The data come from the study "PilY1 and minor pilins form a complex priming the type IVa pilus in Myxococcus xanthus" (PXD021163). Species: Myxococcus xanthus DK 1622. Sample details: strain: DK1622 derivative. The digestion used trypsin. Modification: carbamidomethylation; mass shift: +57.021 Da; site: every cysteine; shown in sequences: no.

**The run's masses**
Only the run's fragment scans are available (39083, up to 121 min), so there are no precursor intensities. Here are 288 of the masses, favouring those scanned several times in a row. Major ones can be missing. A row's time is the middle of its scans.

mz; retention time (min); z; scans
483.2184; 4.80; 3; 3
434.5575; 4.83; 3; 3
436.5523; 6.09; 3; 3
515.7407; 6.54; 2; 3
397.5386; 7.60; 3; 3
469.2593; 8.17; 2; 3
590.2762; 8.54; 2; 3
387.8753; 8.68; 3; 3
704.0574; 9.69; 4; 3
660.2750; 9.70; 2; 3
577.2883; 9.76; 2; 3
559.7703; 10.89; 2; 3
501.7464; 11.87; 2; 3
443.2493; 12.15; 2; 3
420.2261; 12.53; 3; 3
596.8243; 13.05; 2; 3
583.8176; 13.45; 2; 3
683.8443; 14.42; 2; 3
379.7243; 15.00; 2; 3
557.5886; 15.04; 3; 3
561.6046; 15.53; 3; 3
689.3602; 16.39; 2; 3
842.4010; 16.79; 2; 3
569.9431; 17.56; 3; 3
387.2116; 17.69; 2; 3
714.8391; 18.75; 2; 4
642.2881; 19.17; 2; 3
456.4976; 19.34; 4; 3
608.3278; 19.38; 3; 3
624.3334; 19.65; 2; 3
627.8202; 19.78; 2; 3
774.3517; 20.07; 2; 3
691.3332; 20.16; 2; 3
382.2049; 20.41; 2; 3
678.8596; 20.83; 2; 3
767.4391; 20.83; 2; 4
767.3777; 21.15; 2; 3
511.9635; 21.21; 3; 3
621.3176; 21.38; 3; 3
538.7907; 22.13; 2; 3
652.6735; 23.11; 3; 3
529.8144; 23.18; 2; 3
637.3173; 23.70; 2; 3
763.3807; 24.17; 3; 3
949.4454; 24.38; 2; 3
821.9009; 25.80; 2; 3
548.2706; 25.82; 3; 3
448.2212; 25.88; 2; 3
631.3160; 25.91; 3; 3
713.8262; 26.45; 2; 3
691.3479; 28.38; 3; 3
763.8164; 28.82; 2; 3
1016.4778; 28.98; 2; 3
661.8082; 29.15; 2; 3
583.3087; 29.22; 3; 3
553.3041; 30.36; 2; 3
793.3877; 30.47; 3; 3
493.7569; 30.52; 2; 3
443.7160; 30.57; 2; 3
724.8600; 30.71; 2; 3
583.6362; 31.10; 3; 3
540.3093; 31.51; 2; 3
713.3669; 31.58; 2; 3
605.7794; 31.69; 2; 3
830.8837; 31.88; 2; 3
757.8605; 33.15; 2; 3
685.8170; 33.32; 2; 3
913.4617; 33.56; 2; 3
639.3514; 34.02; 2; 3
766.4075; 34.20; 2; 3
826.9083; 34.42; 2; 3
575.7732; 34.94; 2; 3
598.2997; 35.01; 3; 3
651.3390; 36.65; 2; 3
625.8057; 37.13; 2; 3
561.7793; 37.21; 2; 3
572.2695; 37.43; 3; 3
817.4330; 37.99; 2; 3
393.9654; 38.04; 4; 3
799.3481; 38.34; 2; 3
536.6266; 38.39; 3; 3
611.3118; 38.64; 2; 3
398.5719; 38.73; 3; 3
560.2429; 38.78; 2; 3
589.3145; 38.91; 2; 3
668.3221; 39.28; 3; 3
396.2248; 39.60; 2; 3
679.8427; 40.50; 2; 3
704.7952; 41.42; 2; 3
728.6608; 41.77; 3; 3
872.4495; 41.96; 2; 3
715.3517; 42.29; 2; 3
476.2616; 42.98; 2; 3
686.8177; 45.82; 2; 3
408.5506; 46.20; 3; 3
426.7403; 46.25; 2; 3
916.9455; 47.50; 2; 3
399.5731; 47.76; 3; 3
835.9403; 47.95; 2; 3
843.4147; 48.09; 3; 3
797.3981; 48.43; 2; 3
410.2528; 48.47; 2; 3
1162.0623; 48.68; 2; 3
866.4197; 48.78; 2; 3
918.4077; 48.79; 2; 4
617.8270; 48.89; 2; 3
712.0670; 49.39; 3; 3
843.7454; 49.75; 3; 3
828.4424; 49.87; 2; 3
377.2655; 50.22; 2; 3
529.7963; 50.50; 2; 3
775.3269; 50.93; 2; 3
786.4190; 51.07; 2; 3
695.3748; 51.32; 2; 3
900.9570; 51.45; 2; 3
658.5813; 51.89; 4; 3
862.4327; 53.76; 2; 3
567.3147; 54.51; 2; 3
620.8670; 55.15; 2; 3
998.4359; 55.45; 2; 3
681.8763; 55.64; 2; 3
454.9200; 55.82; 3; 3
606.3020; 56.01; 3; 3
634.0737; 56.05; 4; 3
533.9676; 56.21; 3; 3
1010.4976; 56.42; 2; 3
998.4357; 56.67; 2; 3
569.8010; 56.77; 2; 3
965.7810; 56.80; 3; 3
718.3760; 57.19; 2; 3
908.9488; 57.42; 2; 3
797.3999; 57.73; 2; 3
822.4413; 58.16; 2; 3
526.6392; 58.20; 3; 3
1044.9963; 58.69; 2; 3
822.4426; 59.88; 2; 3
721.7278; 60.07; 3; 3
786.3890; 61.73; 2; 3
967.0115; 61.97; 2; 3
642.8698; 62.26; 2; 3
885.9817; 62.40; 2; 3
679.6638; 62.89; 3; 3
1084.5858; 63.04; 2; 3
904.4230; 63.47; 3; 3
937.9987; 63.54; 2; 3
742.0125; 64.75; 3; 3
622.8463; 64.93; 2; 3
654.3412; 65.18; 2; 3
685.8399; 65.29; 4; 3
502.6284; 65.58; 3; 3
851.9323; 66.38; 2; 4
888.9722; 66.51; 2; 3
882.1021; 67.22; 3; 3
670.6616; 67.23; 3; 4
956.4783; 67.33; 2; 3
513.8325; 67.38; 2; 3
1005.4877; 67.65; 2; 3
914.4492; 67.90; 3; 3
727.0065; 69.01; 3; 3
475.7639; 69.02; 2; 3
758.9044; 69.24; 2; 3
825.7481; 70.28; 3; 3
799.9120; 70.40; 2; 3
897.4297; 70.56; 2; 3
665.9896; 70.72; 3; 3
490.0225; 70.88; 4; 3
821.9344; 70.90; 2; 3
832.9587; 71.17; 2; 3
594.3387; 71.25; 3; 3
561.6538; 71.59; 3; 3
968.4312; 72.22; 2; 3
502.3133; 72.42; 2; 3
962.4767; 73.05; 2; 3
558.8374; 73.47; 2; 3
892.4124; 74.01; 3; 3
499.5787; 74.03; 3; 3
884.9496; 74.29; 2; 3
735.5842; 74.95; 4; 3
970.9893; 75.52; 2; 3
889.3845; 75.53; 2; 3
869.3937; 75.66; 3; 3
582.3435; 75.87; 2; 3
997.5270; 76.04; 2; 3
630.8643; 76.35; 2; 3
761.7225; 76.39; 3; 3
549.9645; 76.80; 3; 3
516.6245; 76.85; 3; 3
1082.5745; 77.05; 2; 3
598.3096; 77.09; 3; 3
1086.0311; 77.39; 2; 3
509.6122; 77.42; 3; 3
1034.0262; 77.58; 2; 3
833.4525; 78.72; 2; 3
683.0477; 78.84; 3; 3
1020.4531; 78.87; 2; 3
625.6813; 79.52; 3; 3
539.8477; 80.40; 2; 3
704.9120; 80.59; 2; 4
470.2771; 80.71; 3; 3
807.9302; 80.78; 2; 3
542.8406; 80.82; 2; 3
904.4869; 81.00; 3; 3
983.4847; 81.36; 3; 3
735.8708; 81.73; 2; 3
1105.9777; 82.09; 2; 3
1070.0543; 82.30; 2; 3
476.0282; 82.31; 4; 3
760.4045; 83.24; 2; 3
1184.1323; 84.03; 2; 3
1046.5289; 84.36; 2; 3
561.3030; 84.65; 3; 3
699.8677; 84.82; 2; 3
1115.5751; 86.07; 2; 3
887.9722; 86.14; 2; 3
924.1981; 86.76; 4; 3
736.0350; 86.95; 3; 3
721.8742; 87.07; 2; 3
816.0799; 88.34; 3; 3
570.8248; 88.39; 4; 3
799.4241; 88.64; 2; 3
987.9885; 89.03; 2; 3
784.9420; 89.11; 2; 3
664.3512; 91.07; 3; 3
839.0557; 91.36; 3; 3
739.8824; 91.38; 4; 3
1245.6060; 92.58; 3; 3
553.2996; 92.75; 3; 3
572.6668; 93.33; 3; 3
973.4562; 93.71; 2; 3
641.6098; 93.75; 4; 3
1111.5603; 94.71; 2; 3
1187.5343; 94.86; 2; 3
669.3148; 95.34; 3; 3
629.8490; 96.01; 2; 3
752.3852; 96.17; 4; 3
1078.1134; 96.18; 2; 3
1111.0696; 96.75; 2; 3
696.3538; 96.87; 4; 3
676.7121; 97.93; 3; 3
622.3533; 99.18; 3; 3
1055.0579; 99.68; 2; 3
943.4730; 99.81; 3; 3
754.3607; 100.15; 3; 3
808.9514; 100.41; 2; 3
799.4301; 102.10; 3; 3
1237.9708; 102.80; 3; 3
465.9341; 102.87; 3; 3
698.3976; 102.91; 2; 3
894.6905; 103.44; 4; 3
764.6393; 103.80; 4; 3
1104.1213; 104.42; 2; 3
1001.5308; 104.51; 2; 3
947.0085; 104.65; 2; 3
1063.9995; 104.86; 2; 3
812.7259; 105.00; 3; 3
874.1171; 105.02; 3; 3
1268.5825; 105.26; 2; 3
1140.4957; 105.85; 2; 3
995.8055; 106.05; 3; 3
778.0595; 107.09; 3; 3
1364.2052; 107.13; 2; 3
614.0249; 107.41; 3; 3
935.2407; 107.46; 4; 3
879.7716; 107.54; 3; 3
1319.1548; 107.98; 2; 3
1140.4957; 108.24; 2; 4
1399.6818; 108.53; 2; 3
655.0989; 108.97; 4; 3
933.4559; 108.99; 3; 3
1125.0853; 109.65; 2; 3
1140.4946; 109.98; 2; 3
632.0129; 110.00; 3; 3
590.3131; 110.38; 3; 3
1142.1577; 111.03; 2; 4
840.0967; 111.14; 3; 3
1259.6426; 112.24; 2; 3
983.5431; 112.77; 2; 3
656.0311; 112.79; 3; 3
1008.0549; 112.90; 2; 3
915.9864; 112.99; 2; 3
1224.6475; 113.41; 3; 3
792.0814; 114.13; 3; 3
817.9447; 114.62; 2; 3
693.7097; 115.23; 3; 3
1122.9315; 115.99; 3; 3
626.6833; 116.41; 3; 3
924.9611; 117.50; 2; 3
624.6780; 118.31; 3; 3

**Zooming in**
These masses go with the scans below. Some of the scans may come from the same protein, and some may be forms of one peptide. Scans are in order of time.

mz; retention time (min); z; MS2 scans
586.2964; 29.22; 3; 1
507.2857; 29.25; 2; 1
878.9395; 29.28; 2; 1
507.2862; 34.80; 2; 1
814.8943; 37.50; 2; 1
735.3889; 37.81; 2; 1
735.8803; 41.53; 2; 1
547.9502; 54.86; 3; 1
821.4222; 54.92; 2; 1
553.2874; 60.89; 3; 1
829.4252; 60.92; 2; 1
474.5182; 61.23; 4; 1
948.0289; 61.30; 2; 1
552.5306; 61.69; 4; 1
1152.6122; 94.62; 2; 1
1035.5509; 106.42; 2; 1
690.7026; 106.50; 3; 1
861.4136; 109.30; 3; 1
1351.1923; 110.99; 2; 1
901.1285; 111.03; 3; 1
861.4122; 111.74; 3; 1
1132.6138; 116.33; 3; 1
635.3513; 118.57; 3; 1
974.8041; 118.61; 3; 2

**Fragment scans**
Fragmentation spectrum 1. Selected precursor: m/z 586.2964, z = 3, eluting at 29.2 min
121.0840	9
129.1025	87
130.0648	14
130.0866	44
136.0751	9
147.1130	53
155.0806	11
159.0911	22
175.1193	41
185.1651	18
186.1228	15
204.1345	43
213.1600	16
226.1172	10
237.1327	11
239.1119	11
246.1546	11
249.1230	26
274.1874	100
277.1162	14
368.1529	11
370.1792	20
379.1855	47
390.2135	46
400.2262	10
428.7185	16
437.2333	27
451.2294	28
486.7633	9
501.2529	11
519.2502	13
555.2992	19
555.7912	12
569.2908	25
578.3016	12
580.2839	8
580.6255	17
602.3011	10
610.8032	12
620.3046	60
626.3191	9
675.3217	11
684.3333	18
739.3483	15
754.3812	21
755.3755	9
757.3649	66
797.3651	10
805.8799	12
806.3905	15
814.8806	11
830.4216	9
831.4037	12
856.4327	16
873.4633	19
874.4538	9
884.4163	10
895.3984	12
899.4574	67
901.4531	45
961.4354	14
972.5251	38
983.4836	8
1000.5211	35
Ranking:
1. KDRPEAGFVHTEWGK - 99%
Source protein: 6-phosphogluconate dehydrogenase, decarboxylating (gnd, Q1DDR1)
Explained peaks:
y1: 147.1130
y2: 204.1345
y3: 390.2135
y4: 519.2502
y5: 620.3046
y6: 757.3649
y6^2: 379.1855
y7: 856.4327
y7^2: 428.7185
y14^2: 814.8806
b3: 400.2262
b5: 626.3191
b7: 754.3812
b8: 901.4531
b8^2: 451.2294
b9: 1000.5211
b10^2: 569.2908
b12^2: 684.3333
b14^2: 805.8799
y1-H2O: 129.1025
y1-NH3: 130.0866
y2-H2O: 186.1228
y4-H2O: 501.2529
y5-H2O: 602.3011
y6-H2O: 739.3483
y6-H2O^2: 370.1792
y14-NH3^2: 806.3905
b2-H2O: 226.1172
b8-NH3: 884.4163
b9-NH3: 983.4836
b11-H2O^2: 610.8032
b12-H2O^2: 675.3217
b14-NH3^2: 797.3651
a9: 972.5251
parent-H2O^3: 580.2839
parent-NH3^3: 580.6255
int VH: 237.1327
int HT: 239.1119
int HTE: 368.1529
immonium W: 159.0911

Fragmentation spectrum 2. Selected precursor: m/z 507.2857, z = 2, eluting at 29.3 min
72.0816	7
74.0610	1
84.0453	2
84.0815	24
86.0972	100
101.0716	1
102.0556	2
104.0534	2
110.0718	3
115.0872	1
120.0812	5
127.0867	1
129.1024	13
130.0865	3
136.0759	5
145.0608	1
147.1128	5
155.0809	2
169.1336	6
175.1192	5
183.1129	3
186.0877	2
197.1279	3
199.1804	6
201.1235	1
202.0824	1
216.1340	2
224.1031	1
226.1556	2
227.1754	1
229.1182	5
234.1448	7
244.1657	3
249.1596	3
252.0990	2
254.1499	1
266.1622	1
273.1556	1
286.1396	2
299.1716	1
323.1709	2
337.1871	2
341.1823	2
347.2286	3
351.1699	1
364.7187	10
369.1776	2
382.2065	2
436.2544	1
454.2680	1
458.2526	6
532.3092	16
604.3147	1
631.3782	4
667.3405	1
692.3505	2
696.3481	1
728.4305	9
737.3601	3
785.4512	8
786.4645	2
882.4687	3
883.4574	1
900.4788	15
Ranking:
1. LN[Deamidated]GPVGQLSK - 99%
Source protein: 6-phosphogluconate dehydrogenase, decarboxylating (gnd, Q1DDR1)
Explained peaks:
y1: 147.1128
y2: 234.1448
y3: 347.2286
y5: 532.3092
y6: 631.3782
y7: 728.4305
y7^2: 364.7187
y8: 785.4512
y9: 900.4788
b2: 229.1182
b3: 286.1396
b7: 667.3405
y1-H2O: 129.1024
y1-NH3: 130.0865
y2-H2O: 216.1340
y9-H2O: 882.4687
y9-NH3: 883.4574
a2: 201.1235
int GP-CO: 127.0867
int GP: 155.0809
int PV-CO: 169.1336
int GQ: 186.0877
int PV: 197.1279
int GPV: 254.1499
int GQL: 299.1716
int N[Deamidated]GPV: 369.1776
int PVGQ: 382.2065
immonium V: 72.0816
immonium Q-NH3: 84.0453
immonium K-NH3: 84.0815
immonium L/I: 86.0972
immonium Q: 101.0716

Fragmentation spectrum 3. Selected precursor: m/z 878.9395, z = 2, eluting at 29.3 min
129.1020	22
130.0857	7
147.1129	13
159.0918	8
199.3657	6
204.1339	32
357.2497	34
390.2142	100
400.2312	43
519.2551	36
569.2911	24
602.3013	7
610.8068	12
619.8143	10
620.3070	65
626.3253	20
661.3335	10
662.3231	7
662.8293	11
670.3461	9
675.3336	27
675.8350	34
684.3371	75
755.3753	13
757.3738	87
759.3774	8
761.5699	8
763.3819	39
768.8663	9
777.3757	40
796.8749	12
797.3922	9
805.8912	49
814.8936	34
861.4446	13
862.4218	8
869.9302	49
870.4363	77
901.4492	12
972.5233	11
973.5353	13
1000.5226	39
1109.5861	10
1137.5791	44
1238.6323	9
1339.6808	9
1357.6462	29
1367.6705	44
The same neutral mass as scan 1, at another charge and at about the same time. Shared peaks include that scan's b14^2, y1, y2, y3, y4, y5, y6 and y14^2.
Ranking:
1. KDRPEAGFVHTEWGK - 99%
Source protein: 6-phosphogluconate dehydrogenase, decarboxylating (gnd, Q1DDR1)
Explained peaks:
y1: 147.1129
y2: 204.1339
y3: 390.2142
y4: 519.2551
y5: 620.3070
y6: 757.3738
y12: 1357.6462
y14^2: 814.8936
b3: 400.2312
b5: 626.3253
b8: 901.4492
b9: 1000.5226
b10: 1137.5791
b10^2: 569.2911
b11: 1238.6323
b11^2: 619.8143
b12: 1367.6705
b12^2: 684.3371
b13^2: 777.3757
b14^2: 805.8912
y1-H2O: 129.1020
y1-NH3: 130.0857
y5-H2O: 602.3013
b11-H2O^2: 610.8068
b12-H2O^2: 675.3336
b12-NH3^2: 675.8350
b13-NH3^2: 768.8663
b14-H2O^2: 796.8749
a9: 972.5233
a10: 1109.5861
a12: 1339.6808
parent-H2O^2: 869.9302
parent-NH3^2: 870.4363
immonium W: 159.0918
a9 isotope: 973.5353

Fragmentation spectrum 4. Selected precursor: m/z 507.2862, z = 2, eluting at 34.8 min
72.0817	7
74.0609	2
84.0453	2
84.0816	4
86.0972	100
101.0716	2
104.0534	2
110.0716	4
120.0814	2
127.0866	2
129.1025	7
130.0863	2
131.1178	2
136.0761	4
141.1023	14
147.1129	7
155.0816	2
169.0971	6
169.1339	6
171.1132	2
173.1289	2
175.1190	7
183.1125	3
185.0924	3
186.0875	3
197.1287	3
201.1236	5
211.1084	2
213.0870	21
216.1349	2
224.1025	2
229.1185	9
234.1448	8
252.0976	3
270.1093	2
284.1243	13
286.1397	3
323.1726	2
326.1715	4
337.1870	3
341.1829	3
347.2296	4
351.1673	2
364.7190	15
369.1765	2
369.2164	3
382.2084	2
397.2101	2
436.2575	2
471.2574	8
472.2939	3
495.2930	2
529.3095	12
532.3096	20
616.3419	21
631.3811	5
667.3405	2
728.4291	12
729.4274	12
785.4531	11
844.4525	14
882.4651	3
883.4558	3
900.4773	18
Same precursor as scan 2, but 6 min later. The peaks in common include scan 2's y2, y3, y5, y6, y7, y7^2, y8 and y9.
Ranking:
1. LN[Deamidated]GPVGQLSK - 99%
Source protein: 6-phosphogluconate dehydrogenase, decarboxylating (gnd, Q1DDR1)
Explained peaks:
y1: 147.1129
y2: 234.1448
y3: 347.2296
y5: 532.3096
y6: 631.3811
y7: 728.4291
y7^2: 364.7190
y8: 785.4531
y9: 900.4773
b2: 229.1185
b3: 286.1397
b7: 667.3405
y1-H2O: 129.1025
y1-NH3: 130.0863
y2-H2O: 216.1349
y9-H2O: 882.4651
y9-NH3: 883.4558
b2-H2O: 211.1084
a2: 201.1236
int GP-CO: 127.0866
int GP: 155.0816
int PV-CO: 169.1339
int GQ: 186.0875
int PV: 197.1287
int N[Deamidated]GP: 270.1093
int N[Deamidated]GPV: 369.1765
int PVGQ: 382.2084
int PVGQL: 495.2930
immonium V: 72.0817
immonium Q-NH3: 84.0453
immonium K-NH3: 84.0816
immonium L/I: 86.0972
immonium Q: 101.0716

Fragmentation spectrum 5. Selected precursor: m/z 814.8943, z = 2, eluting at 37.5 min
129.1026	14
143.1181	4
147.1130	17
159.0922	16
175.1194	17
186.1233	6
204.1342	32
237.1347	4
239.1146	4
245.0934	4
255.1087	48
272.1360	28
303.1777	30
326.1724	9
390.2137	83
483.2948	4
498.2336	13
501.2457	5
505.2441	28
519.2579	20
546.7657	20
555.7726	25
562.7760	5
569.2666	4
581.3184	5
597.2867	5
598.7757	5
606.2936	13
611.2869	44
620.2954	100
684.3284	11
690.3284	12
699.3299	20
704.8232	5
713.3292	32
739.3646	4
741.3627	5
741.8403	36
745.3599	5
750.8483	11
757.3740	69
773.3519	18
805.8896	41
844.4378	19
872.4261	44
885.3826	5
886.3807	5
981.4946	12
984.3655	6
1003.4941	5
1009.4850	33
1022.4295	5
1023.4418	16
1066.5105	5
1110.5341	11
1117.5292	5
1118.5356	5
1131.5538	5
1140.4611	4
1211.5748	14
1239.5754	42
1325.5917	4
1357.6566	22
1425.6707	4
Relative to scan 3, this peptide measures about 128.09 Da lighter. Shared peaks include that scan's y1, y2, y3, y4, y5, y6 and y12. Shifted by that mass: that scan's b3 to 272.1360 (b2 here), b5 to 498.2336 (b4 here), b8 to 773.3519 (b7 here), b9 to 872.4261 (b8 here), b10 to 1009.4850 (b9 here).
Ranking:
1. DRPEAGFVHTEWGK - 99%
Source protein: 6-phosphogluconate dehydrogenase, decarboxylating (gnd, Q1DDR1)
Explained peaks:
y1: 147.1130
y2: 204.1342
y3: 390.2137
y4: 519.2579
y5: 620.2954
y6: 757.3740
y8: 1003.4941
y10: 1131.5538
y12: 1357.6566
b2: 272.1360
b4: 498.2336
b5: 569.2666
b7: 773.3519
b8: 872.4261
b9: 1009.4850
b9^2: 505.2441
b10: 1110.5341
b10^2: 555.7726
b11: 1239.5754
b12: 1425.6707
b12^2: 713.3292
b13^2: 741.8403
y1-H2O: 129.1026
y2-H2O: 186.1233
y4-H2O: 501.2457
y6-H2O: 739.3646
b2-NH3: 255.1087
b10-H2O^2: 546.7657
b11-H2O^2: 611.2869
b12-NH3^2: 704.8232
a7: 745.3599
a9: 981.4946
a11: 1211.5748
parent-H2O^2: 805.8896
int VH: 237.1347
int HT: 239.1146
immonium W: 159.0922

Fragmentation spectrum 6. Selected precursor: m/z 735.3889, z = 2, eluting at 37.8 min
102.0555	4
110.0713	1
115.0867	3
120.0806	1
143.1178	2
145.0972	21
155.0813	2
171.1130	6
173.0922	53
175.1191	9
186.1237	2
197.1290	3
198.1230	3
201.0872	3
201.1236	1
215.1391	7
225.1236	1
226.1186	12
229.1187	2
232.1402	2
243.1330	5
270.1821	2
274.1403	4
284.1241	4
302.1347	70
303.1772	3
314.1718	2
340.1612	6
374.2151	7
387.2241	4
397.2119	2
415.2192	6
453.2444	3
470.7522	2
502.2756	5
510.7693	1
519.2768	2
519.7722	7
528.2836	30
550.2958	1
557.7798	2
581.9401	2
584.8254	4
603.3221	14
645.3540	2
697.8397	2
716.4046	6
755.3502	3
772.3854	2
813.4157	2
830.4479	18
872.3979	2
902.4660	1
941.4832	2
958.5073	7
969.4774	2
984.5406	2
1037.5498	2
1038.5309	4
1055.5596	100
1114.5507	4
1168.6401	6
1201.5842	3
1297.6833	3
Ranking:
1. TAELPQNLTQAQR - 99%
Source protein: 6-phosphogluconate dehydrogenase, decarboxylating (gnd, Q1DDR1)
Explained peaks:
y1: 175.1191
y2: 303.1772
y3: 374.2151
y4: 502.2756
y5: 603.3221
y6: 716.4046
y7: 830.4479
y8: 958.5073
y9: 1055.5596
y9^2: 528.2836
y10: 1168.6401
y10^2: 584.8254
y11: 1297.6833
b2: 173.0922
b3: 302.1347
b4: 415.2192
y7-NH3: 813.4157
y8-NH3: 941.4832
y8-H2O^2: 470.7522
y9-H2O: 1037.5498
y9-NH3: 1038.5309
y9-H2O^2: 519.2768
y9-NH3^2: 519.7722
b2-H2O: 155.0813
b3-H2O: 284.1241
b4-H2O: 397.2119
a2: 145.0972
a3: 274.1403
a4: 387.2241
int LT-H2O: 197.1290
int PQ-CO: 198.1230
int AE: 201.0872
int LT: 215.1391
int EL-H2O: 225.1236
int PQ: 226.1186
int EL: 243.1330
int AEL: 314.1718
int PQN: 340.1612
int LPQN: 453.2444
immonium E: 102.0555

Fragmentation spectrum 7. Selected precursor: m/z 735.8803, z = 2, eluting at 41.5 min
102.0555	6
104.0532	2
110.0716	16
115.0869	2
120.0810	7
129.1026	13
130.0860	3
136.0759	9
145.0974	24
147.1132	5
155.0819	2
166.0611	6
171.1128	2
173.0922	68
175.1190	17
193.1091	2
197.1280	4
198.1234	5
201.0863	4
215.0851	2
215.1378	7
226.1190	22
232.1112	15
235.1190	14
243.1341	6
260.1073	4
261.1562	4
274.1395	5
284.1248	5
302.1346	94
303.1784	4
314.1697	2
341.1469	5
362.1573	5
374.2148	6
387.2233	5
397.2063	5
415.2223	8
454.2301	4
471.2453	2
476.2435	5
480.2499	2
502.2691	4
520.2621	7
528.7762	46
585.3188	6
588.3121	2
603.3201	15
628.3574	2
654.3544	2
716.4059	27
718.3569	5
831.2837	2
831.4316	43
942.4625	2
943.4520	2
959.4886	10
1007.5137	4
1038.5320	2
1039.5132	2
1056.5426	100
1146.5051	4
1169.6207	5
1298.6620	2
Compared with scan 6, the neutral mass is about 0.98 Da heavier. Shared peaks include that scan's b3, b4, y1, y2, y3, y4, y5 and y6. Shifted by that mass, divided by the ion's charge: scan 6's y7 to 831.4316, y8 to 959.4886, y9 to 1056.5426, y9^2 to 528.7762, y10 to 1169.6207.
Ranking:
1. TAELPQN[Deamidated]LTQAQR - 99%
Source protein: 6-phosphogluconate dehydrogenase, decarboxylating (gnd, Q1DDR1)
Explained peaks:
y1: 175.1190
y2: 303.1784
y3: 374.2148
y4: 502.2691
y5: 603.3201
y6: 716.4059
y7: 831.4316
y8: 959.4886
y8^2: 480.2499
y9: 1056.5426
y9^2: 528.7762
y10: 1169.6207
y10^2: 585.3188
y11: 1298.6620
b2: 173.0922
b3: 302.1346
b4: 415.2223
y8-NH3: 942.4625
y8-H2O^2: 471.2453
y9-H2O: 1038.5320
y9-NH3: 1039.5132
y9-NH3^2: 520.2621
b2-H2O: 155.0819
b3-H2O: 284.1248
b4-H2O: 397.2063
a2: 145.0974
a3: 274.1395
a4: 387.2233
int LT-H2O: 197.1280
int PQ-CO: 198.1234
int AE: 201.0863
int LT: 215.1378
int PQ: 226.1190
int EL: 243.1341
int AEL: 314.1697
int PQN[Deamidated]: 341.1469
int LPQN[Deamidated]: 454.2301
immonium E: 102.0555

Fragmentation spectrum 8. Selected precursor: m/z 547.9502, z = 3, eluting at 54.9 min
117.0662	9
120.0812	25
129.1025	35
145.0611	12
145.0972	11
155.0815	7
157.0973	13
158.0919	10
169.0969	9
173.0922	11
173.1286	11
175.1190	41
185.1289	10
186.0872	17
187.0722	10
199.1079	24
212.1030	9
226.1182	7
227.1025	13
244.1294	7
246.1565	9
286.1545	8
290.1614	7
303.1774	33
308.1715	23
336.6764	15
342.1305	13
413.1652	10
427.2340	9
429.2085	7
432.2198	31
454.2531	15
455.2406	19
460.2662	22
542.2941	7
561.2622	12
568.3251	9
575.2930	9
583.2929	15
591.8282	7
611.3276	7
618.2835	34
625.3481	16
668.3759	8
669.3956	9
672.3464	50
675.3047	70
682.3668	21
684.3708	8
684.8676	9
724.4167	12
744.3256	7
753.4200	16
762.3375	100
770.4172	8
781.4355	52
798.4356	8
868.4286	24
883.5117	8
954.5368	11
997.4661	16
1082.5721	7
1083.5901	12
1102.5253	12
Ranking:
1. GIHFLGVGVSGGEEGAR - 99%
Source protein: 6-phosphogluconate dehydrogenase, decarboxylating (gnd, Q1DDR1)
Explained peaks:
y1: 175.1190
y2: 246.1565
y3: 303.1774
y4: 432.2198
y5: 561.2622
y6: 618.2835
y7: 675.3047
y8: 762.3375
b3: 308.1715
b4: 455.2406
b5: 568.3251
b6: 625.3481
b7: 724.4167
b8: 781.4355
y1-NH3: 158.0919
y3-NH3: 286.1545
y8-H2O: 744.3256
b3-H2O: 290.1614
int SG-CO: 117.0662
int GV-CO: 129.1025
int SG: 145.0611
int GV: 157.0973
int GE: 187.0722
int GVS-H2O: 226.1182
int GVS: 244.1294
immonium F: 120.0812

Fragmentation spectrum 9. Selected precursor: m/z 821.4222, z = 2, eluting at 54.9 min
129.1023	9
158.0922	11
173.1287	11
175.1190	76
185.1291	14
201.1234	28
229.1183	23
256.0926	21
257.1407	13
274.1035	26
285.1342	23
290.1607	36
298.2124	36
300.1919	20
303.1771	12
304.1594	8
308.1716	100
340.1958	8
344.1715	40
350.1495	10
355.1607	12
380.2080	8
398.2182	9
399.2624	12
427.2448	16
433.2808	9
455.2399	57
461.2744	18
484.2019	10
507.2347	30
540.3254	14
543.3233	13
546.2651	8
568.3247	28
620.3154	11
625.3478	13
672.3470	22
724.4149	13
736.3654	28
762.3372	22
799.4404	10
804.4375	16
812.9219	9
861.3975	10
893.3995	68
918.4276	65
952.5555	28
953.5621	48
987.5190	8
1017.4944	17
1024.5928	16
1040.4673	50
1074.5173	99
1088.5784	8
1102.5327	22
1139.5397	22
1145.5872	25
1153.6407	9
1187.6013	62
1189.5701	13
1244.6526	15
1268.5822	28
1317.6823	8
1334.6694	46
Same neutral mass as scan 8, in a different charge state and at about the same time. Shared peaks include scan 8's b3, b4, b5, b6, b7, y1, y3 and y8.
Ranking:
1. GIHFLGVGVSGGEEGAR - 99%
Source protein: 6-phosphogluconate dehydrogenase, decarboxylating (gnd, Q1DDR1)
Explained peaks:
y1: 175.1190
y3: 303.1771
y8: 762.3372
y9: 861.3975
y10: 918.4276
y11: 1017.4944
y12: 1074.5173
y13: 1187.6013
y14: 1334.6694
y15^2: 736.3654
b3: 308.1716
b4: 455.2399
b5: 568.3247
b6: 625.3478
b7: 724.4149
y1-NH3: 158.0922
b3-H2O: 290.1607
a4: 427.2448
a5: 540.3254
int HF-CO: 257.1407
int HF: 285.1342
int IHF: 398.2182

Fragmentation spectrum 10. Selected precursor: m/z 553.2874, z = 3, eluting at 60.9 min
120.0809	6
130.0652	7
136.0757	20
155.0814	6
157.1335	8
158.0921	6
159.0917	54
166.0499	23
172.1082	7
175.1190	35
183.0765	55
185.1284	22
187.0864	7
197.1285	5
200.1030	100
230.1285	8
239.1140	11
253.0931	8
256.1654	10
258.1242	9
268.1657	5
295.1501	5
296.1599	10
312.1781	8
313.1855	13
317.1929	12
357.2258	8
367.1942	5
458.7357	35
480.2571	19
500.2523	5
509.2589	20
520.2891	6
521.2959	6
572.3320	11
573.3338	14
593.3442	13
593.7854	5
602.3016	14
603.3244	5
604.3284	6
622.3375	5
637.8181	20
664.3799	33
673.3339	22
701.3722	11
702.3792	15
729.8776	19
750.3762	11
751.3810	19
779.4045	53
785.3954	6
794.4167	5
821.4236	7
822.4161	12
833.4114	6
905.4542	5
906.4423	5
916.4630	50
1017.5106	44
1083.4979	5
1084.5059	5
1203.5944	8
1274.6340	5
Ranking:
1. AQLAAWTHDALYAAR - 99%
Source protein: 6-phosphogluconate dehydrogenase, decarboxylating (gnd, Q1DDR1)
Explained peaks:
y1: 175.1190
y3: 317.1929
y4: 480.2571
y5: 593.3442
y6: 664.3799
y7: 779.4045
y8: 916.4630
y8^2: 458.7357
y9: 1017.5106
y9^2: 509.2589
y10: 1203.5944
y10^2: 602.3016
y11: 1274.6340
y11^2: 637.8181
y12^2: 673.3339
y13^2: 729.8776
b2: 200.1030
b3: 313.1855
y1-NH3: 158.0921
y9-H2O^2: 500.2523
y10-NH3^2: 593.7854
y14-NH3^2: 785.3954
b2-NH3: 183.0765
b3-NH3: 296.1599
b4-NH3: 367.1942
a2: 172.1082
int LA-CO: 157.1335
int LA: 185.1284
int AW-CO: 230.1285
int TH: 239.1140
int HD: 253.0931
int LAA: 256.1654
int AW: 258.1242
immonium Y: 136.0757
immonium W: 159.0917

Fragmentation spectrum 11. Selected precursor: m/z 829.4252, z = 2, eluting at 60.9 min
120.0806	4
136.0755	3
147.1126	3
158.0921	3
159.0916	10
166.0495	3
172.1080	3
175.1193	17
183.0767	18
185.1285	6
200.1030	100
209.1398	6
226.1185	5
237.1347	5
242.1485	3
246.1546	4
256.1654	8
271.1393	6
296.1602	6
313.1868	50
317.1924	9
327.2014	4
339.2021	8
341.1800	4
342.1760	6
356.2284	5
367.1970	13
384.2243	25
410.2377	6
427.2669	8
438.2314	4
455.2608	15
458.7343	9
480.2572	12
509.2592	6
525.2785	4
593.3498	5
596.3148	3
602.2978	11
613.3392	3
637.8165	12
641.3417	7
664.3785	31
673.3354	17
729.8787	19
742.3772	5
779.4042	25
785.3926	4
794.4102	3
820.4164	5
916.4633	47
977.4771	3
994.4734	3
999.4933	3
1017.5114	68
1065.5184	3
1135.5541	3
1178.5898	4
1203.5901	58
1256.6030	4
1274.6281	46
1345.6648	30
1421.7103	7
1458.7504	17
The same neutral mass as scan 10, in a different charge state and at about the same time. Shared peaks include scan 10's y9, y9^2, y10, y10^2, y11, y11^2, y12^2 and y13^2.
Ranking:
1. AQLAAWTHDALYAAR - 99%
Source protein: 6-phosphogluconate dehydrogenase, decarboxylating (gnd, Q1DDR1)
Explained peaks:
y1: 175.1193
y2: 246.1546
y3: 317.1924
y4: 480.2572
y6: 664.3785
y7: 779.4042
y8: 916.4633
y8^2: 458.7343
y9: 1017.5114
y9^2: 509.2592
y10: 1203.5901
y10^2: 602.2978
y11: 1274.6281
y11^2: 637.8165
y12: 1345.6648
y12^2: 673.3354
y13: 1458.7504
y13^2: 729.8787
b2: 200.1030
b3: 313.1868
b4: 384.2243
b5: 455.2608
b6: 641.3417
b9: 994.4734
b10: 1065.5184
b11: 1178.5898
y1-NH3: 158.0921
y9-H2O: 999.4933
y14-NH3^2: 785.3926
b2-NH3: 183.0767
b3-NH3: 296.1602
b4-NH3: 367.1970
b5-NH3: 438.2314
a2: 172.1080
a4: 356.2284
a5: 427.2669
parent-H2O^2: 820.4164
int LA: 185.1285
int QL: 242.1485
int LAA: 256.1654
immonium Y: 136.0755
immonium W: 159.0916

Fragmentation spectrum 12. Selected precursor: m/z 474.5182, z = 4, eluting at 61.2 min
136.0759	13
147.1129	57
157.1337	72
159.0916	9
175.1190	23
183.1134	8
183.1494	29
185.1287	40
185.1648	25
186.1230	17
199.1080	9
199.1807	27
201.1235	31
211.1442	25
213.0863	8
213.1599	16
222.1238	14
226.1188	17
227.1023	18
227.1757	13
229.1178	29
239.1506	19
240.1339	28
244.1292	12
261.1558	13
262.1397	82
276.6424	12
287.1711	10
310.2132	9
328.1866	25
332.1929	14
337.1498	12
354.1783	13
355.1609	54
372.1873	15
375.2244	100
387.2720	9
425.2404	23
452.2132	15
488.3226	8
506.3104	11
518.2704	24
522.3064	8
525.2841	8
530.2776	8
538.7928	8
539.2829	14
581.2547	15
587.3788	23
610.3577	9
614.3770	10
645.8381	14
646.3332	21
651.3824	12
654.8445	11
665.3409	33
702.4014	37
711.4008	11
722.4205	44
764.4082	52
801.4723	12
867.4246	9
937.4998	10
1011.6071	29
Ranking:
1. QKDPETGKPLVDLVLDK - 99%
Source protein: 6-phosphogluconate dehydrogenase, decarboxylating (gnd, Q1DDR1)
Explained peaks:
y1: 147.1129
y2: 262.1397
y3: 375.2244
y5: 587.3788
y6: 702.4014
y7: 801.4723
y9: 1011.6071
y9^2: 506.3104
b3: 372.1873
b12^2: 654.8445
y2-H2O: 244.1292
b2-H2O: 239.1506
b2-NH3: 240.1339
b3-H2O: 354.1783
b3-NH3: 355.1609
b4-NH3: 452.2132
b4-H2O^2: 226.1188
b5-NH3: 581.2547
b8-NH3: 867.4246
b10-H2O^2: 538.7928
b10-NH3^2: 539.2829
b12-H2O^2: 645.8381
b12-NH3^2: 646.3332
int PL-CO: 183.1494
int LV-CO: 185.1648
int GK: 186.1230
int PE-CO: 199.1080
int DL-CO: 201.1235
int PL: 211.1442
int DP: 213.0863
int LV: 213.1599
int PE: 227.1023
int DL: 229.1178
int TGK: 287.1711
int PLV: 310.2132
int LVD: 328.1866
int PLVD: 425.2404

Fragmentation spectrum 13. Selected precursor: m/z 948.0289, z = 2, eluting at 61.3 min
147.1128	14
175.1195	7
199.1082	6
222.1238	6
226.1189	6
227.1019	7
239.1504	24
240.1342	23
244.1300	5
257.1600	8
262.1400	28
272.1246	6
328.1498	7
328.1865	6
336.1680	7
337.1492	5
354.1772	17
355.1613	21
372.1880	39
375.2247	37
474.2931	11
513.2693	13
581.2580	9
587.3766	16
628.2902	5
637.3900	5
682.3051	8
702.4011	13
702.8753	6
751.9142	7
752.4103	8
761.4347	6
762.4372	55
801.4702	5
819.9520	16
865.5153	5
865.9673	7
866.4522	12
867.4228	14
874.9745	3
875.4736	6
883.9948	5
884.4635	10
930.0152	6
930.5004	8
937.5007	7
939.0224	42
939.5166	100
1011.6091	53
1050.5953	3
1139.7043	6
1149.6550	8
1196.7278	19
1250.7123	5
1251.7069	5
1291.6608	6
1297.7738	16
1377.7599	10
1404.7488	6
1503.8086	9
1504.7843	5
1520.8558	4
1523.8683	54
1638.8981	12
Same neutral mass as scan 12, in a different charge state and at about the same time. The peaks in common include that scan's b3, y1, y2, y3, y5, y6, y7 and y9.
Ranking:
1. QKDPETGKPLVDLVLDK - 99%
Source protein: 6-phosphogluconate dehydrogenase, decarboxylating (gnd, Q1DDR1)
Explained peaks:
y1: 147.1128
y2: 262.1400
y3: 375.2247
y4: 474.2931
y5: 587.3766
y6: 702.4011
y7: 801.4702
y9: 1011.6091
y10: 1139.7043
y11: 1196.7278
y12: 1297.7738
y14: 1523.8683
y14^2: 762.4372
y15: 1638.8981
y15^2: 819.9520
y16^2: 883.9948
b2: 257.1600
b3: 372.1880
b16^2: 874.9745
y2-H2O: 244.1300
b2-H2O: 239.1504
b2-NH3: 240.1342
b3-H2O: 354.1772
b3-NH3: 355.1613
b5-NH3: 581.2580
b6-NH3: 682.3051
b8-NH3: 867.4228
b12-NH3: 1291.6608
b13-NH3: 1404.7488
b13-NH3^2: 702.8753
b14-NH3: 1503.8086
b14-H2O^2: 751.9142
b14-NH3^2: 752.4103
b16-H2O^2: 865.9673
parent-H2O^2: 939.0224
parent-NH3^2: 939.5166
int PE-CO: 199.1082
int PE: 227.1019
int PET: 328.1498
int LVD: 328.1865
int PETGK: 513.2693
int PLVDLV: 637.3900
b16^2 isotope: 875.4736

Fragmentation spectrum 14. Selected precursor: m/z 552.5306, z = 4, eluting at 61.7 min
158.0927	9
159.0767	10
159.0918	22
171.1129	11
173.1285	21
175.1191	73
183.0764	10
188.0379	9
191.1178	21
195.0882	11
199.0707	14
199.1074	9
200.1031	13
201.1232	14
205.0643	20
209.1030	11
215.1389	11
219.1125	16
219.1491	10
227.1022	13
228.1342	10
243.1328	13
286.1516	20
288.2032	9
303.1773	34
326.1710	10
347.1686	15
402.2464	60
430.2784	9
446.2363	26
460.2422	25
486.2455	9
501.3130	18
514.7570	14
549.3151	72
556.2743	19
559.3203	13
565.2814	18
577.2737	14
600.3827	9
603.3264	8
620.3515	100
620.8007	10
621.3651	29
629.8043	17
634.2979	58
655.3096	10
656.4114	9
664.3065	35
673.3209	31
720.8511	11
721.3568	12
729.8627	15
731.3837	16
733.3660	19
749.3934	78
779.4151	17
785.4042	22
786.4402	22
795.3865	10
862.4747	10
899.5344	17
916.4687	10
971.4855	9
Ranking:
1. KHGHPEVWGTESLEAFVQR - 99%
Source protein: 6-phosphogluconate dehydrogenase, decarboxylating (gnd, Q1DDR1)
Explained peaks:
y1: 175.1191
y2: 303.1773
y3: 402.2464
y4: 549.3151
y5: 620.3515
y6: 749.3934
y7: 862.4747
b4: 460.2422
b7: 785.4042
b8: 971.4855
b8^2: 486.2455
b9^2: 514.7570
b10^2: 565.2814
b11^2: 629.8043
b12^2: 673.3209
b13^2: 729.8627
y1-NH3: 158.0927
y2-NH3: 286.1516
y5-NH3: 603.3264
y6-H2O: 731.3837
b10-H2O^2: 556.2743
b11-H2O^2: 620.8007
b12-H2O^2: 664.3065
b13-H2O^2: 720.8511
int GT: 159.0767
int SL-CO: 173.1285
int AF-CO: 191.1178
int HG: 195.0882
int PE-CO: 199.1074
int SL: 201.1232
int LE-CO: 215.1389
int AF: 219.1125
int PE: 227.1022
int VQ: 228.1342
int LE: 243.1328
int PEV: 326.1710
immonium W: 159.0918
b13-H2O^2 isotope: 721.3568

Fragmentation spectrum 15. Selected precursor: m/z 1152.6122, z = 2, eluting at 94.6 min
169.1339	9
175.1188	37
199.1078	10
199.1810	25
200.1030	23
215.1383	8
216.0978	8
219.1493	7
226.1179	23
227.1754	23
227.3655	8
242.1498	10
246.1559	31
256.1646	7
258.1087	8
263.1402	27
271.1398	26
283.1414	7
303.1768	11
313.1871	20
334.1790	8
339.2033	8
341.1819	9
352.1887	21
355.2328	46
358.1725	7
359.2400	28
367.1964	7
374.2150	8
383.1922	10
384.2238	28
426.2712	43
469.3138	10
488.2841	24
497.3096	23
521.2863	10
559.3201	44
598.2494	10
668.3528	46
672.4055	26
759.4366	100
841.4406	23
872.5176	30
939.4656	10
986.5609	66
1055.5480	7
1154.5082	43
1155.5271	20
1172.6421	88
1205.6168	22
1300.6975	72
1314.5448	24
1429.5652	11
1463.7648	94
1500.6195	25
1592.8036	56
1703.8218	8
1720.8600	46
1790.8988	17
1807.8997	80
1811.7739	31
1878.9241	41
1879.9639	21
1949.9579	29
Ranking:
1. LIQAASQEYQWNISLAELAR - 90%
Source protein: 6-phosphogluconate dehydrogenase, decarboxylating (gnd, Q1DDR1)
Explained peaks:
y1: 175.1188
y2: 246.1559
y3: 359.2400
y4: 488.2841
y5: 559.3201
y6: 672.4055
y7: 759.4366
y8: 872.5176
y9: 986.5609
y10: 1172.6421
y11: 1300.6975
y12: 1463.7648
y13: 1592.8036
y14: 1720.8600
y15: 1807.8997
y16: 1878.9241
y17: 1949.9579
b2: 227.1754
b3: 355.2328
b4: 426.2712
b5: 497.3096
b8: 841.4406
y14-NH3: 1703.8218
a2: 199.1810
a5: 469.3138
int QA: 200.1030
int SQ: 216.0978
int IQ: 242.1498
int QE: 258.1087
int QAA: 271.1398
int IQA: 313.1871
int QAAS: 358.1725
int IQAA: 384.2238

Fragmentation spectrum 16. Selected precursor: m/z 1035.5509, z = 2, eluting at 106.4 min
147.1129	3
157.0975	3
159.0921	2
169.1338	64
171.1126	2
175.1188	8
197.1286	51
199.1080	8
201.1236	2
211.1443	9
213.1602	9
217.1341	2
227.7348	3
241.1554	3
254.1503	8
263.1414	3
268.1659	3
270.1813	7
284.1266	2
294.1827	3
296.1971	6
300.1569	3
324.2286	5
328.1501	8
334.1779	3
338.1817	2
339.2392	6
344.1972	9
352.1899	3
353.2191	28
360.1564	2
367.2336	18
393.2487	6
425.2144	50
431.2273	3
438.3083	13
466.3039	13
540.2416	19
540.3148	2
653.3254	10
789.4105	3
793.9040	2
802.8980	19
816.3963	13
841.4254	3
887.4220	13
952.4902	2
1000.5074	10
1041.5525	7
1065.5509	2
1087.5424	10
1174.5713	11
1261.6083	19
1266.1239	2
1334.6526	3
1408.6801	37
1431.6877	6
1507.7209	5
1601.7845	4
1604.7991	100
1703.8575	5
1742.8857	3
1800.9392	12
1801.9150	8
Ranking:
1. VGIPVPVFSSSLAYLDSYR - 99%
Source protein: 6-phosphogluconate dehydrogenase, decarboxylating (gnd, Q1DDR1)
Explained peaks:
y1: 175.1188
y2: 338.1817
y3: 425.2144
y4: 540.2416
y5: 653.3254
y6: 816.3963
y7: 887.4220
y8: 1000.5074
y9: 1087.5424
y10: 1174.5713
y11: 1261.6083
y12: 1408.6801
y14: 1604.7991
y14^2: 802.8980
y15: 1703.8575
y16: 1800.9392
b2: 157.0975
b3: 270.1813
b4: 367.2336
b5: 466.3039
y14-H2O^2: 793.9040
a4: 339.2392
a5: 438.3083
int PV-CO: 169.1338
int GI: 171.1126
int PV: 197.1286
int SL: 201.1236
int IP: 211.1443
int GIP: 268.1659
int PVP: 294.1827
int VPV: 296.1971
int VFS: 334.1779
int PVF: 344.1972
int PVPV: 393.2487
int PVFS: 431.2273
int PVPVF: 540.3148

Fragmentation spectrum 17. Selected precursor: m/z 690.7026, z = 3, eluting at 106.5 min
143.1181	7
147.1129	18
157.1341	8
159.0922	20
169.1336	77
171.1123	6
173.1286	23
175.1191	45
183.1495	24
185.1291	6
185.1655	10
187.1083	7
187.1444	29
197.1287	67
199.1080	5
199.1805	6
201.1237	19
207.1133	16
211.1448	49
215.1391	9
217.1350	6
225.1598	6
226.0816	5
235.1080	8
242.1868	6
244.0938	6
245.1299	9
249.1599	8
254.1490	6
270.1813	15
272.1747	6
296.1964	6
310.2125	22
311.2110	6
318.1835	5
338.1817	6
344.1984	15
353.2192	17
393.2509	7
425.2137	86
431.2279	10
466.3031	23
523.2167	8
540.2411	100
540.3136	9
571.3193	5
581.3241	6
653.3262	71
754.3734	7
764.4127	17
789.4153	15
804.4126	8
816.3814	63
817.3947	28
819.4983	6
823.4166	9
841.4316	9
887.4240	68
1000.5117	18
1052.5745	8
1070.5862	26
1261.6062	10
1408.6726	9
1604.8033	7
Same neutral mass as scan 16, at another charge and at about the same time. Recurring here: that scan's y4, y5, y6, y7, y8, y11, y12 and y14.
Ranking:
1. VGIPVPVFSSSLAYLDSYR - 99%
Source protein: 6-phosphogluconate dehydrogenase, decarboxylating (gnd, Q1DDR1)
Explained peaks:
y1: 175.1191
y2: 338.1817
y3: 425.2137
y4: 540.2411
y5: 653.3262
y6: 816.3814
y7: 887.4240
y8: 1000.5117
y11: 1261.6062
y12: 1408.6726
y13^2: 754.3734
y14: 1604.8033
b3: 270.1813
b5: 466.3031
b11: 1070.5862
y4-NH3: 523.2167
b11-H2O: 1052.5745
a3: 242.1868
int GI-CO: 143.1181
int LA-CO: 157.1341
int PV-CO: 169.1336
int GI: 171.1123
int SL-CO: 173.1286
int IP-CO: 183.1495
int LA: 185.1291
int PV: 197.1287
int SL: 201.1237
int FS-CO: 207.1133
int IP: 211.1448
int FS: 235.1080
int VPV: 296.1964
int IPV: 310.2125
int PVF: 344.1984
int PVPV: 393.2509
int PVFS: 431.2279

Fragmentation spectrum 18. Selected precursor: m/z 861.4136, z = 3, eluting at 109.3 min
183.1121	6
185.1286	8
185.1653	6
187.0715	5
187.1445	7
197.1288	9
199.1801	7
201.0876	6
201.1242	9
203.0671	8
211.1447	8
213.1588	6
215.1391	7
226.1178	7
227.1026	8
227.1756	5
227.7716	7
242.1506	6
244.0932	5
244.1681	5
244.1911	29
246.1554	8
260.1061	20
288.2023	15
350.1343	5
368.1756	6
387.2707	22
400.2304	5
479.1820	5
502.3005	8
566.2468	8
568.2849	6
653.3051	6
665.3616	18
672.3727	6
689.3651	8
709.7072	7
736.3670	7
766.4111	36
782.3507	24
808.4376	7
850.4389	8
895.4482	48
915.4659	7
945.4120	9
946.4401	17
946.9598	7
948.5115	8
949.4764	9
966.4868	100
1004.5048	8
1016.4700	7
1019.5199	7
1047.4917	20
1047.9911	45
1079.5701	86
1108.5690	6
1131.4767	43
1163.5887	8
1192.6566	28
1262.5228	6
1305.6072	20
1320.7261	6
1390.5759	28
Ranking:
1. MVHN[Deamidated]GIEYADMQLLAETYDVLR - 95%
Source protein: 6-phosphogluconate dehydrogenase, decarboxylating (gnd, Q1DDR1)
Explained peaks:
y2: 288.2023
y3: 387.2707
y4: 502.3005
y5: 665.3616
y6: 766.4111
y7: 895.4482
y8: 966.4868
y9: 1079.5701
y10: 1192.6566
y11: 1320.7261
b3: 368.1756
b6: 653.3051
b7: 782.3507
b8: 945.4120
b10: 1131.4767
b10^2: 566.2468
b11: 1262.5228
b12: 1390.5759
int LA: 185.1286
int VL-CO: 185.1653
int AD: 187.0715
int LL-CO: 199.1801
int AE: 201.0876
int VL: 213.1588
int LL: 227.1756
int QL: 242.1506
int MQ: 260.1061
int YAD: 350.1343

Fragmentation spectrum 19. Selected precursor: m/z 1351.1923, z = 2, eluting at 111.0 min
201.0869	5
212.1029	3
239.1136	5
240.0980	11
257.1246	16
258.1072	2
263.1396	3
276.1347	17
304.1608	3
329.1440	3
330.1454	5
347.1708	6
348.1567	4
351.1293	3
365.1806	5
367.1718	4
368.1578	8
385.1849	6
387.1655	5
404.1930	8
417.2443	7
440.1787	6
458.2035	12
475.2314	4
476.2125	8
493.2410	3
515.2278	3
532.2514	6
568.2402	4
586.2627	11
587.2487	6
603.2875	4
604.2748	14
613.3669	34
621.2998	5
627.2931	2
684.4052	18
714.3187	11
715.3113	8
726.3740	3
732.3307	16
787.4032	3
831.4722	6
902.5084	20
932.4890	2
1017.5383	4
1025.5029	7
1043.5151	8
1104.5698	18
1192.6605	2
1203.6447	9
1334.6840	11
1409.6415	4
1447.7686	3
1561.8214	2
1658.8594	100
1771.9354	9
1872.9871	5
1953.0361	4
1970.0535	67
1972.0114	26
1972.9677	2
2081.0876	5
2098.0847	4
Ranking:
1. EAFQQQPTLPNLMVSDAFAPVLER - 99%
Source protein: 6-phosphogluconate dehydrogenase, decarboxylating (gnd, Q1DDR1)
Explained peaks:
y2: 304.1608
y3: 417.2443
y5: 613.3669
y6: 684.4052
y7: 831.4722
y8: 902.5084
y9: 1017.5383
y10: 1104.5698
y11: 1203.6447
y12: 1334.6840
y13: 1447.7686
y14: 1561.8214
y15: 1658.8594
y16: 1771.9354
y17: 1872.9871
y18: 1970.0535
y19: 2098.0847
b2: 201.0869
b3: 348.1567
b4: 476.2125
b5: 604.2748
b6: 732.3307
b9: 1043.5151
y18-NH3: 1953.0361
y19-NH3: 2081.0876
b3-H2O: 330.1454
b4-H2O: 458.2035
b5-H2O: 586.2627
b5-NH3: 587.2487
b6-H2O: 714.3187
b6-NH3: 715.3113
b9-H2O: 1025.5029
int PN: 212.1029
int QQ: 257.1246
int FQ: 276.1347
int AFQ: 347.1708
int QQQ: 385.1849
int FQQ: 404.1930
int AFQQ: 475.2314
int FQQQ: 532.2514

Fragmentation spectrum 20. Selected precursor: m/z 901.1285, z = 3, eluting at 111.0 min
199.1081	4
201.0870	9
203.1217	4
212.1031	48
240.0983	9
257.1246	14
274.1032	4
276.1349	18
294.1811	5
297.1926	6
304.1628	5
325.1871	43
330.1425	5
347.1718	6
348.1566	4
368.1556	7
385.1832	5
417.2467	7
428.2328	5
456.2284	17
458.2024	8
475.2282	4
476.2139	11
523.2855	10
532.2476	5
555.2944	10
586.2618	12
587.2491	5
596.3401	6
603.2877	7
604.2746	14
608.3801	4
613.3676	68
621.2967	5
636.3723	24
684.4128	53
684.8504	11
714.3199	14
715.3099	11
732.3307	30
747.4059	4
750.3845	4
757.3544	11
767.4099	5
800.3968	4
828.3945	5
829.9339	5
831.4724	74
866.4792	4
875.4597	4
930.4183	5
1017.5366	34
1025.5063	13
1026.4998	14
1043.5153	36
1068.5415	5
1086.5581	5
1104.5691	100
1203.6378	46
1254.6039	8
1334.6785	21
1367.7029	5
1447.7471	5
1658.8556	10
The same neutral mass as scan 19, at another charge and at about the same time. The peaks in common include scan 19's y3, y5, y7, y9, y10, y11, y12 and y15.
Ranking:
1. EAFQQQPTLPNLMVSDAFAPVLER - 99%
Source protein: 6-phosphogluconate dehydrogenase, decarboxylating (gnd, Q1DDR1)
Explained peaks:
y2: 304.1628
y3: 417.2467
y5: 613.3676
y7: 831.4724
y9: 1017.5366
y10: 1104.5691
y11: 1203.6378
y12: 1334.6785
y15: 1658.8556
y15^2: 829.9339
b2: 201.0870
b3: 348.1566
b4: 476.2139
b5: 604.2746
b6: 732.3307
b9: 1043.5153
b11: 1254.6039
b12: 1367.7029
y5-NH3: 596.3401
y10-H2O: 1086.5581
b3-H2O: 330.1425
b4-H2O: 458.2024
b5-H2O: 586.2618
b5-NH3: 587.2491
b6-H2O: 714.3199
b6-NH3: 715.3099
b9-H2O: 1025.5063
b9-NH3: 1026.4998
int PT: 199.1081
int PN: 212.1031
int QQ: 257.1246
int SDA: 274.1032
int FQ: 276.1349
int LPN: 325.1871
int AFQ: 347.1718
int QQQ: 385.1832
int PNLM: 456.2284
int AFQQ: 475.2282
int PTLPN: 523.2855
int FQQQ: 532.2476
int PNLMV: 555.2944
int PTLPNL: 636.3723

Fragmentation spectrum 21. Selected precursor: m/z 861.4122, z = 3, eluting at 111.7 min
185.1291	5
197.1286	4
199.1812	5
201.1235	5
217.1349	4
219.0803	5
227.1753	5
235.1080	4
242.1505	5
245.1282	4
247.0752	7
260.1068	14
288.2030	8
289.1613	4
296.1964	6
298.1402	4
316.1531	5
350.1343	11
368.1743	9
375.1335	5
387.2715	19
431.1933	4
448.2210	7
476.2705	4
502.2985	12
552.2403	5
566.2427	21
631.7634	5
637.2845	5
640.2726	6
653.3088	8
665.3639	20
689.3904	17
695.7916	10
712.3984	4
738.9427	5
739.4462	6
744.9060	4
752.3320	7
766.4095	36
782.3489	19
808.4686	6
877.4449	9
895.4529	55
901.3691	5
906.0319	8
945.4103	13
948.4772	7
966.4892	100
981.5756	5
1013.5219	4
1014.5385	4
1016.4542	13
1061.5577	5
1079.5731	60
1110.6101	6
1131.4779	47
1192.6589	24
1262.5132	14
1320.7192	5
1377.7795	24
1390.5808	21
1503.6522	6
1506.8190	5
The same precursor as scan 18, but 2 min later. The peaks in common include that scan's y4, y5, y6, y7, y8, y9, y10 and y11.
Ranking:
1. MVHN[Deamidated]GIEYADMQLLAETYDVLR - 95%
Source protein: 6-phosphogluconate dehydrogenase, decarboxylating (gnd, Q1DDR1)
Explained peaks:
y2: 288.2030
y3: 387.2715
y4: 502.2985
y5: 665.3639
y6: 766.4095
y7: 895.4529
y8: 966.4892
y9: 1079.5731
y10: 1192.6589
y11: 1320.7192
b3: 368.1743
b6: 653.3088
b7: 782.3489
b8: 945.4103
b9: 1016.4542
b10: 1131.4779
b10^2: 566.2427
b11: 1262.5132
b11^2: 631.7634
b12: 1390.5808
b12^2: 695.7916
b13: 1503.6522
b13^2: 752.3320
y7-H2O: 877.4449
y8-H2O: 948.4772
y9-H2O: 1061.5577
int LA: 185.1291
int LL-CO: 199.1812
int DM-CO: 219.0803
int LL: 227.1753
int YA: 235.1080
int QL: 242.1505
int DM: 247.0752
int MQ: 260.1068
int YAD: 350.1343
int DMQ: 375.1335

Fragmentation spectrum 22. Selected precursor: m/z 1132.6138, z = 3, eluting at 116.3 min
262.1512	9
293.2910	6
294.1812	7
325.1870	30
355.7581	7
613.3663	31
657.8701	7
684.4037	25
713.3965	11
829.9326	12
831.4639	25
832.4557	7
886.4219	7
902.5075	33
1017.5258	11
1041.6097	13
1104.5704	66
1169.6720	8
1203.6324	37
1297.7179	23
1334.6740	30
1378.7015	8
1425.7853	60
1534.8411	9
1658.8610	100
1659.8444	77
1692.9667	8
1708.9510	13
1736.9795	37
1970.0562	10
Ranking:
1. LLTPLREAFQQQPTLPNLMVSDAFAPVLER at M+1 - 90%
Explained peaks:
y5: 613.3663
y6: 684.4037
y7: 831.4639
y8: 902.5075
y9: 1017.5258
y10: 1104.5704
y11: 1203.6324
y12: 1334.6740
y15: 1658.8610
y15^2: 829.9326
y18: 1970.0562
b9: 1041.6097
b10: 1169.6720
b11: 1297.7179
b12: 1425.7853
b12^2: 713.3965
b15: 1736.9795
int LPN: 325.1870

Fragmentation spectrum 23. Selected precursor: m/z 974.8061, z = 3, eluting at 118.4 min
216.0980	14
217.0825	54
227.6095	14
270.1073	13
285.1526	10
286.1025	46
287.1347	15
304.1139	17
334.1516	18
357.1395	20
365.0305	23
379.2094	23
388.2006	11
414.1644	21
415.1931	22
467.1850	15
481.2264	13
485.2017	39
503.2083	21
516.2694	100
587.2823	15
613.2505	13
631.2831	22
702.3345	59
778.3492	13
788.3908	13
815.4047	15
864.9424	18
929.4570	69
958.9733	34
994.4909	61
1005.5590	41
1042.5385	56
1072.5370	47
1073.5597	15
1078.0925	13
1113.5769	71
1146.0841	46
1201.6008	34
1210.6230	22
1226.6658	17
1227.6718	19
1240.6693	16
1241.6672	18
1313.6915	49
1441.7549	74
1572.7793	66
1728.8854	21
Ranking:
1. SESAGAQFGVAGMGVMGASLALNIADHGFR at M+1 - 98%
Source protein: 6-phosphogluconate dehydrogenase, decarboxylating (gnd, Q1DDR1)
Explained peaks:
y3: 379.2094
y4: 516.2694
y5: 631.2831
y6: 702.3345
y7: 815.4047
y8: 929.4570
y9: 1042.5385
y10: 1113.5769
y11: 1226.6658
y12: 1313.6915
y14: 1441.7549
y15: 1572.7793
y17: 1728.8854
y17^2: 864.9424
y19^2: 958.9733
y20^2: 994.4909
y22^2: 1072.5370
y23^2: 1146.0841
b2: 217.0825
b3: 304.1139
b6: 503.2083
y24-NH3^2: 1201.6008
b3-H2O: 286.1025
b4-H2O: 357.1395
b5-H2O: 414.1644
b6-H2O: 485.2017
b7-H2O: 613.2505
int SAG: 216.0980
int GVAG: 285.1526
int SAGA: 287.1347
y11 isotope: 1227.6718

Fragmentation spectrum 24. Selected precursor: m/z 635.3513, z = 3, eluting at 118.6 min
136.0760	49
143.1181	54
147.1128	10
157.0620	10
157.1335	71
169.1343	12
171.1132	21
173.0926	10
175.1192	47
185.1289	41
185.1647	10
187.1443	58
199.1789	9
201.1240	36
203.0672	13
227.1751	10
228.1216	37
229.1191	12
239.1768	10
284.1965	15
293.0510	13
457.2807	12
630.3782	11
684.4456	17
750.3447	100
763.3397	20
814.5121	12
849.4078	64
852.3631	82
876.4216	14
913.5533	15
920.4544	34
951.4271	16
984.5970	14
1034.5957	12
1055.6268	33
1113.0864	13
Ranking:
1. KVLLMVTAGAAVDSMLER - 90%
Source protein: 6-phosphogluconate dehydrogenase, decarboxylating (gnd, Q1DDR1)
Explained peaks:
y1: 175.1192
y6: 750.3447
y7: 849.4078
y8: 920.4544
b6: 684.4456
b9: 913.5533
b9^2: 457.2807
b10: 984.5970
b11: 1055.6268

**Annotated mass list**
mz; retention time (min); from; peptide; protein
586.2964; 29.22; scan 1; KDRPEAGFVHTEWGK; gnd
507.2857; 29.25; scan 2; LN[Deamidated]GPVGQLSK; gnd
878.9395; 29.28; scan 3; KDRPEAGFVHTEWGK; gnd
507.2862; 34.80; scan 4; LN[Deamidated]GPVGQLSK; gnd
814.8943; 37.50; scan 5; DRPEAGFVHTEWGK; gnd
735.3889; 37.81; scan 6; TAELPQNLTQAQR; gnd
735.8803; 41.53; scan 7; TAELPQN[Deamidated]LTQAQR; gnd
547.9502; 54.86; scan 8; GIHFLGVGVSGGEEGAR; gnd
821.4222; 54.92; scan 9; GIHFLGVGVSGGEEGAR; gnd
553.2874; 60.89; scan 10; AQLAAWTHDALYAAR; gnd
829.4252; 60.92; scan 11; AQLAAWTHDALYAAR; gnd
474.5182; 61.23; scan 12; QKDPETGKPLVDLVLDK; gnd
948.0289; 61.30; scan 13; QKDPETGKPLVDLVLDK; gnd
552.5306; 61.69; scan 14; KHGHPEVWGTESLEAFVQR; gnd
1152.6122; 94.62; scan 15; LIQAASQEYQWNISLAELAR; gnd
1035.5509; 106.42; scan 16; VGIPVPVFSSSLAYLDSYR; gnd
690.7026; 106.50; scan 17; VGIPVPVFSSSLAYLDSYR; gnd
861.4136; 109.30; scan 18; MVHN[Deamidated]GIEYADMQLLAETYDVLR; gnd
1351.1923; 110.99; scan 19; EAFQQQPTLPNLMVSDAFAPVLER; gnd
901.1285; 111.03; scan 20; EAFQQQPTLPNLMVSDAFAPVLER; gnd
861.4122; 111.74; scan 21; MVHN[Deamidated]GIEYADMQLLAETYDVLR; gnd
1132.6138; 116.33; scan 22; LLTPLREAFQQQPTLPNLMVSDAFAPVLER at M+1; -
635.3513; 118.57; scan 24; KVLLMVTAGAAVDSMLER; gnd
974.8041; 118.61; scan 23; SESAGAQFGVAGMGVMGASLALNIADHGFR at M+1; gnd

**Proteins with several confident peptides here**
- Scans 1, 2, 3, 4, 5, 6, 7, 8, 9, 10, 11, 12, 13, 14, 15, 16, 17, 18, 19, 20, 21, 23 and 24: 14 peptides of 6-phosphogluconate dehydrogenase, decarboxylating (gnd, Q1DDR1). These scans cover residues 2-31, 48-66, 72-89, 122-138, 186-207, 243-259, 306-315, 319-333, 343-362, 380-403, 418-449 and 460-474 of its 474 residues.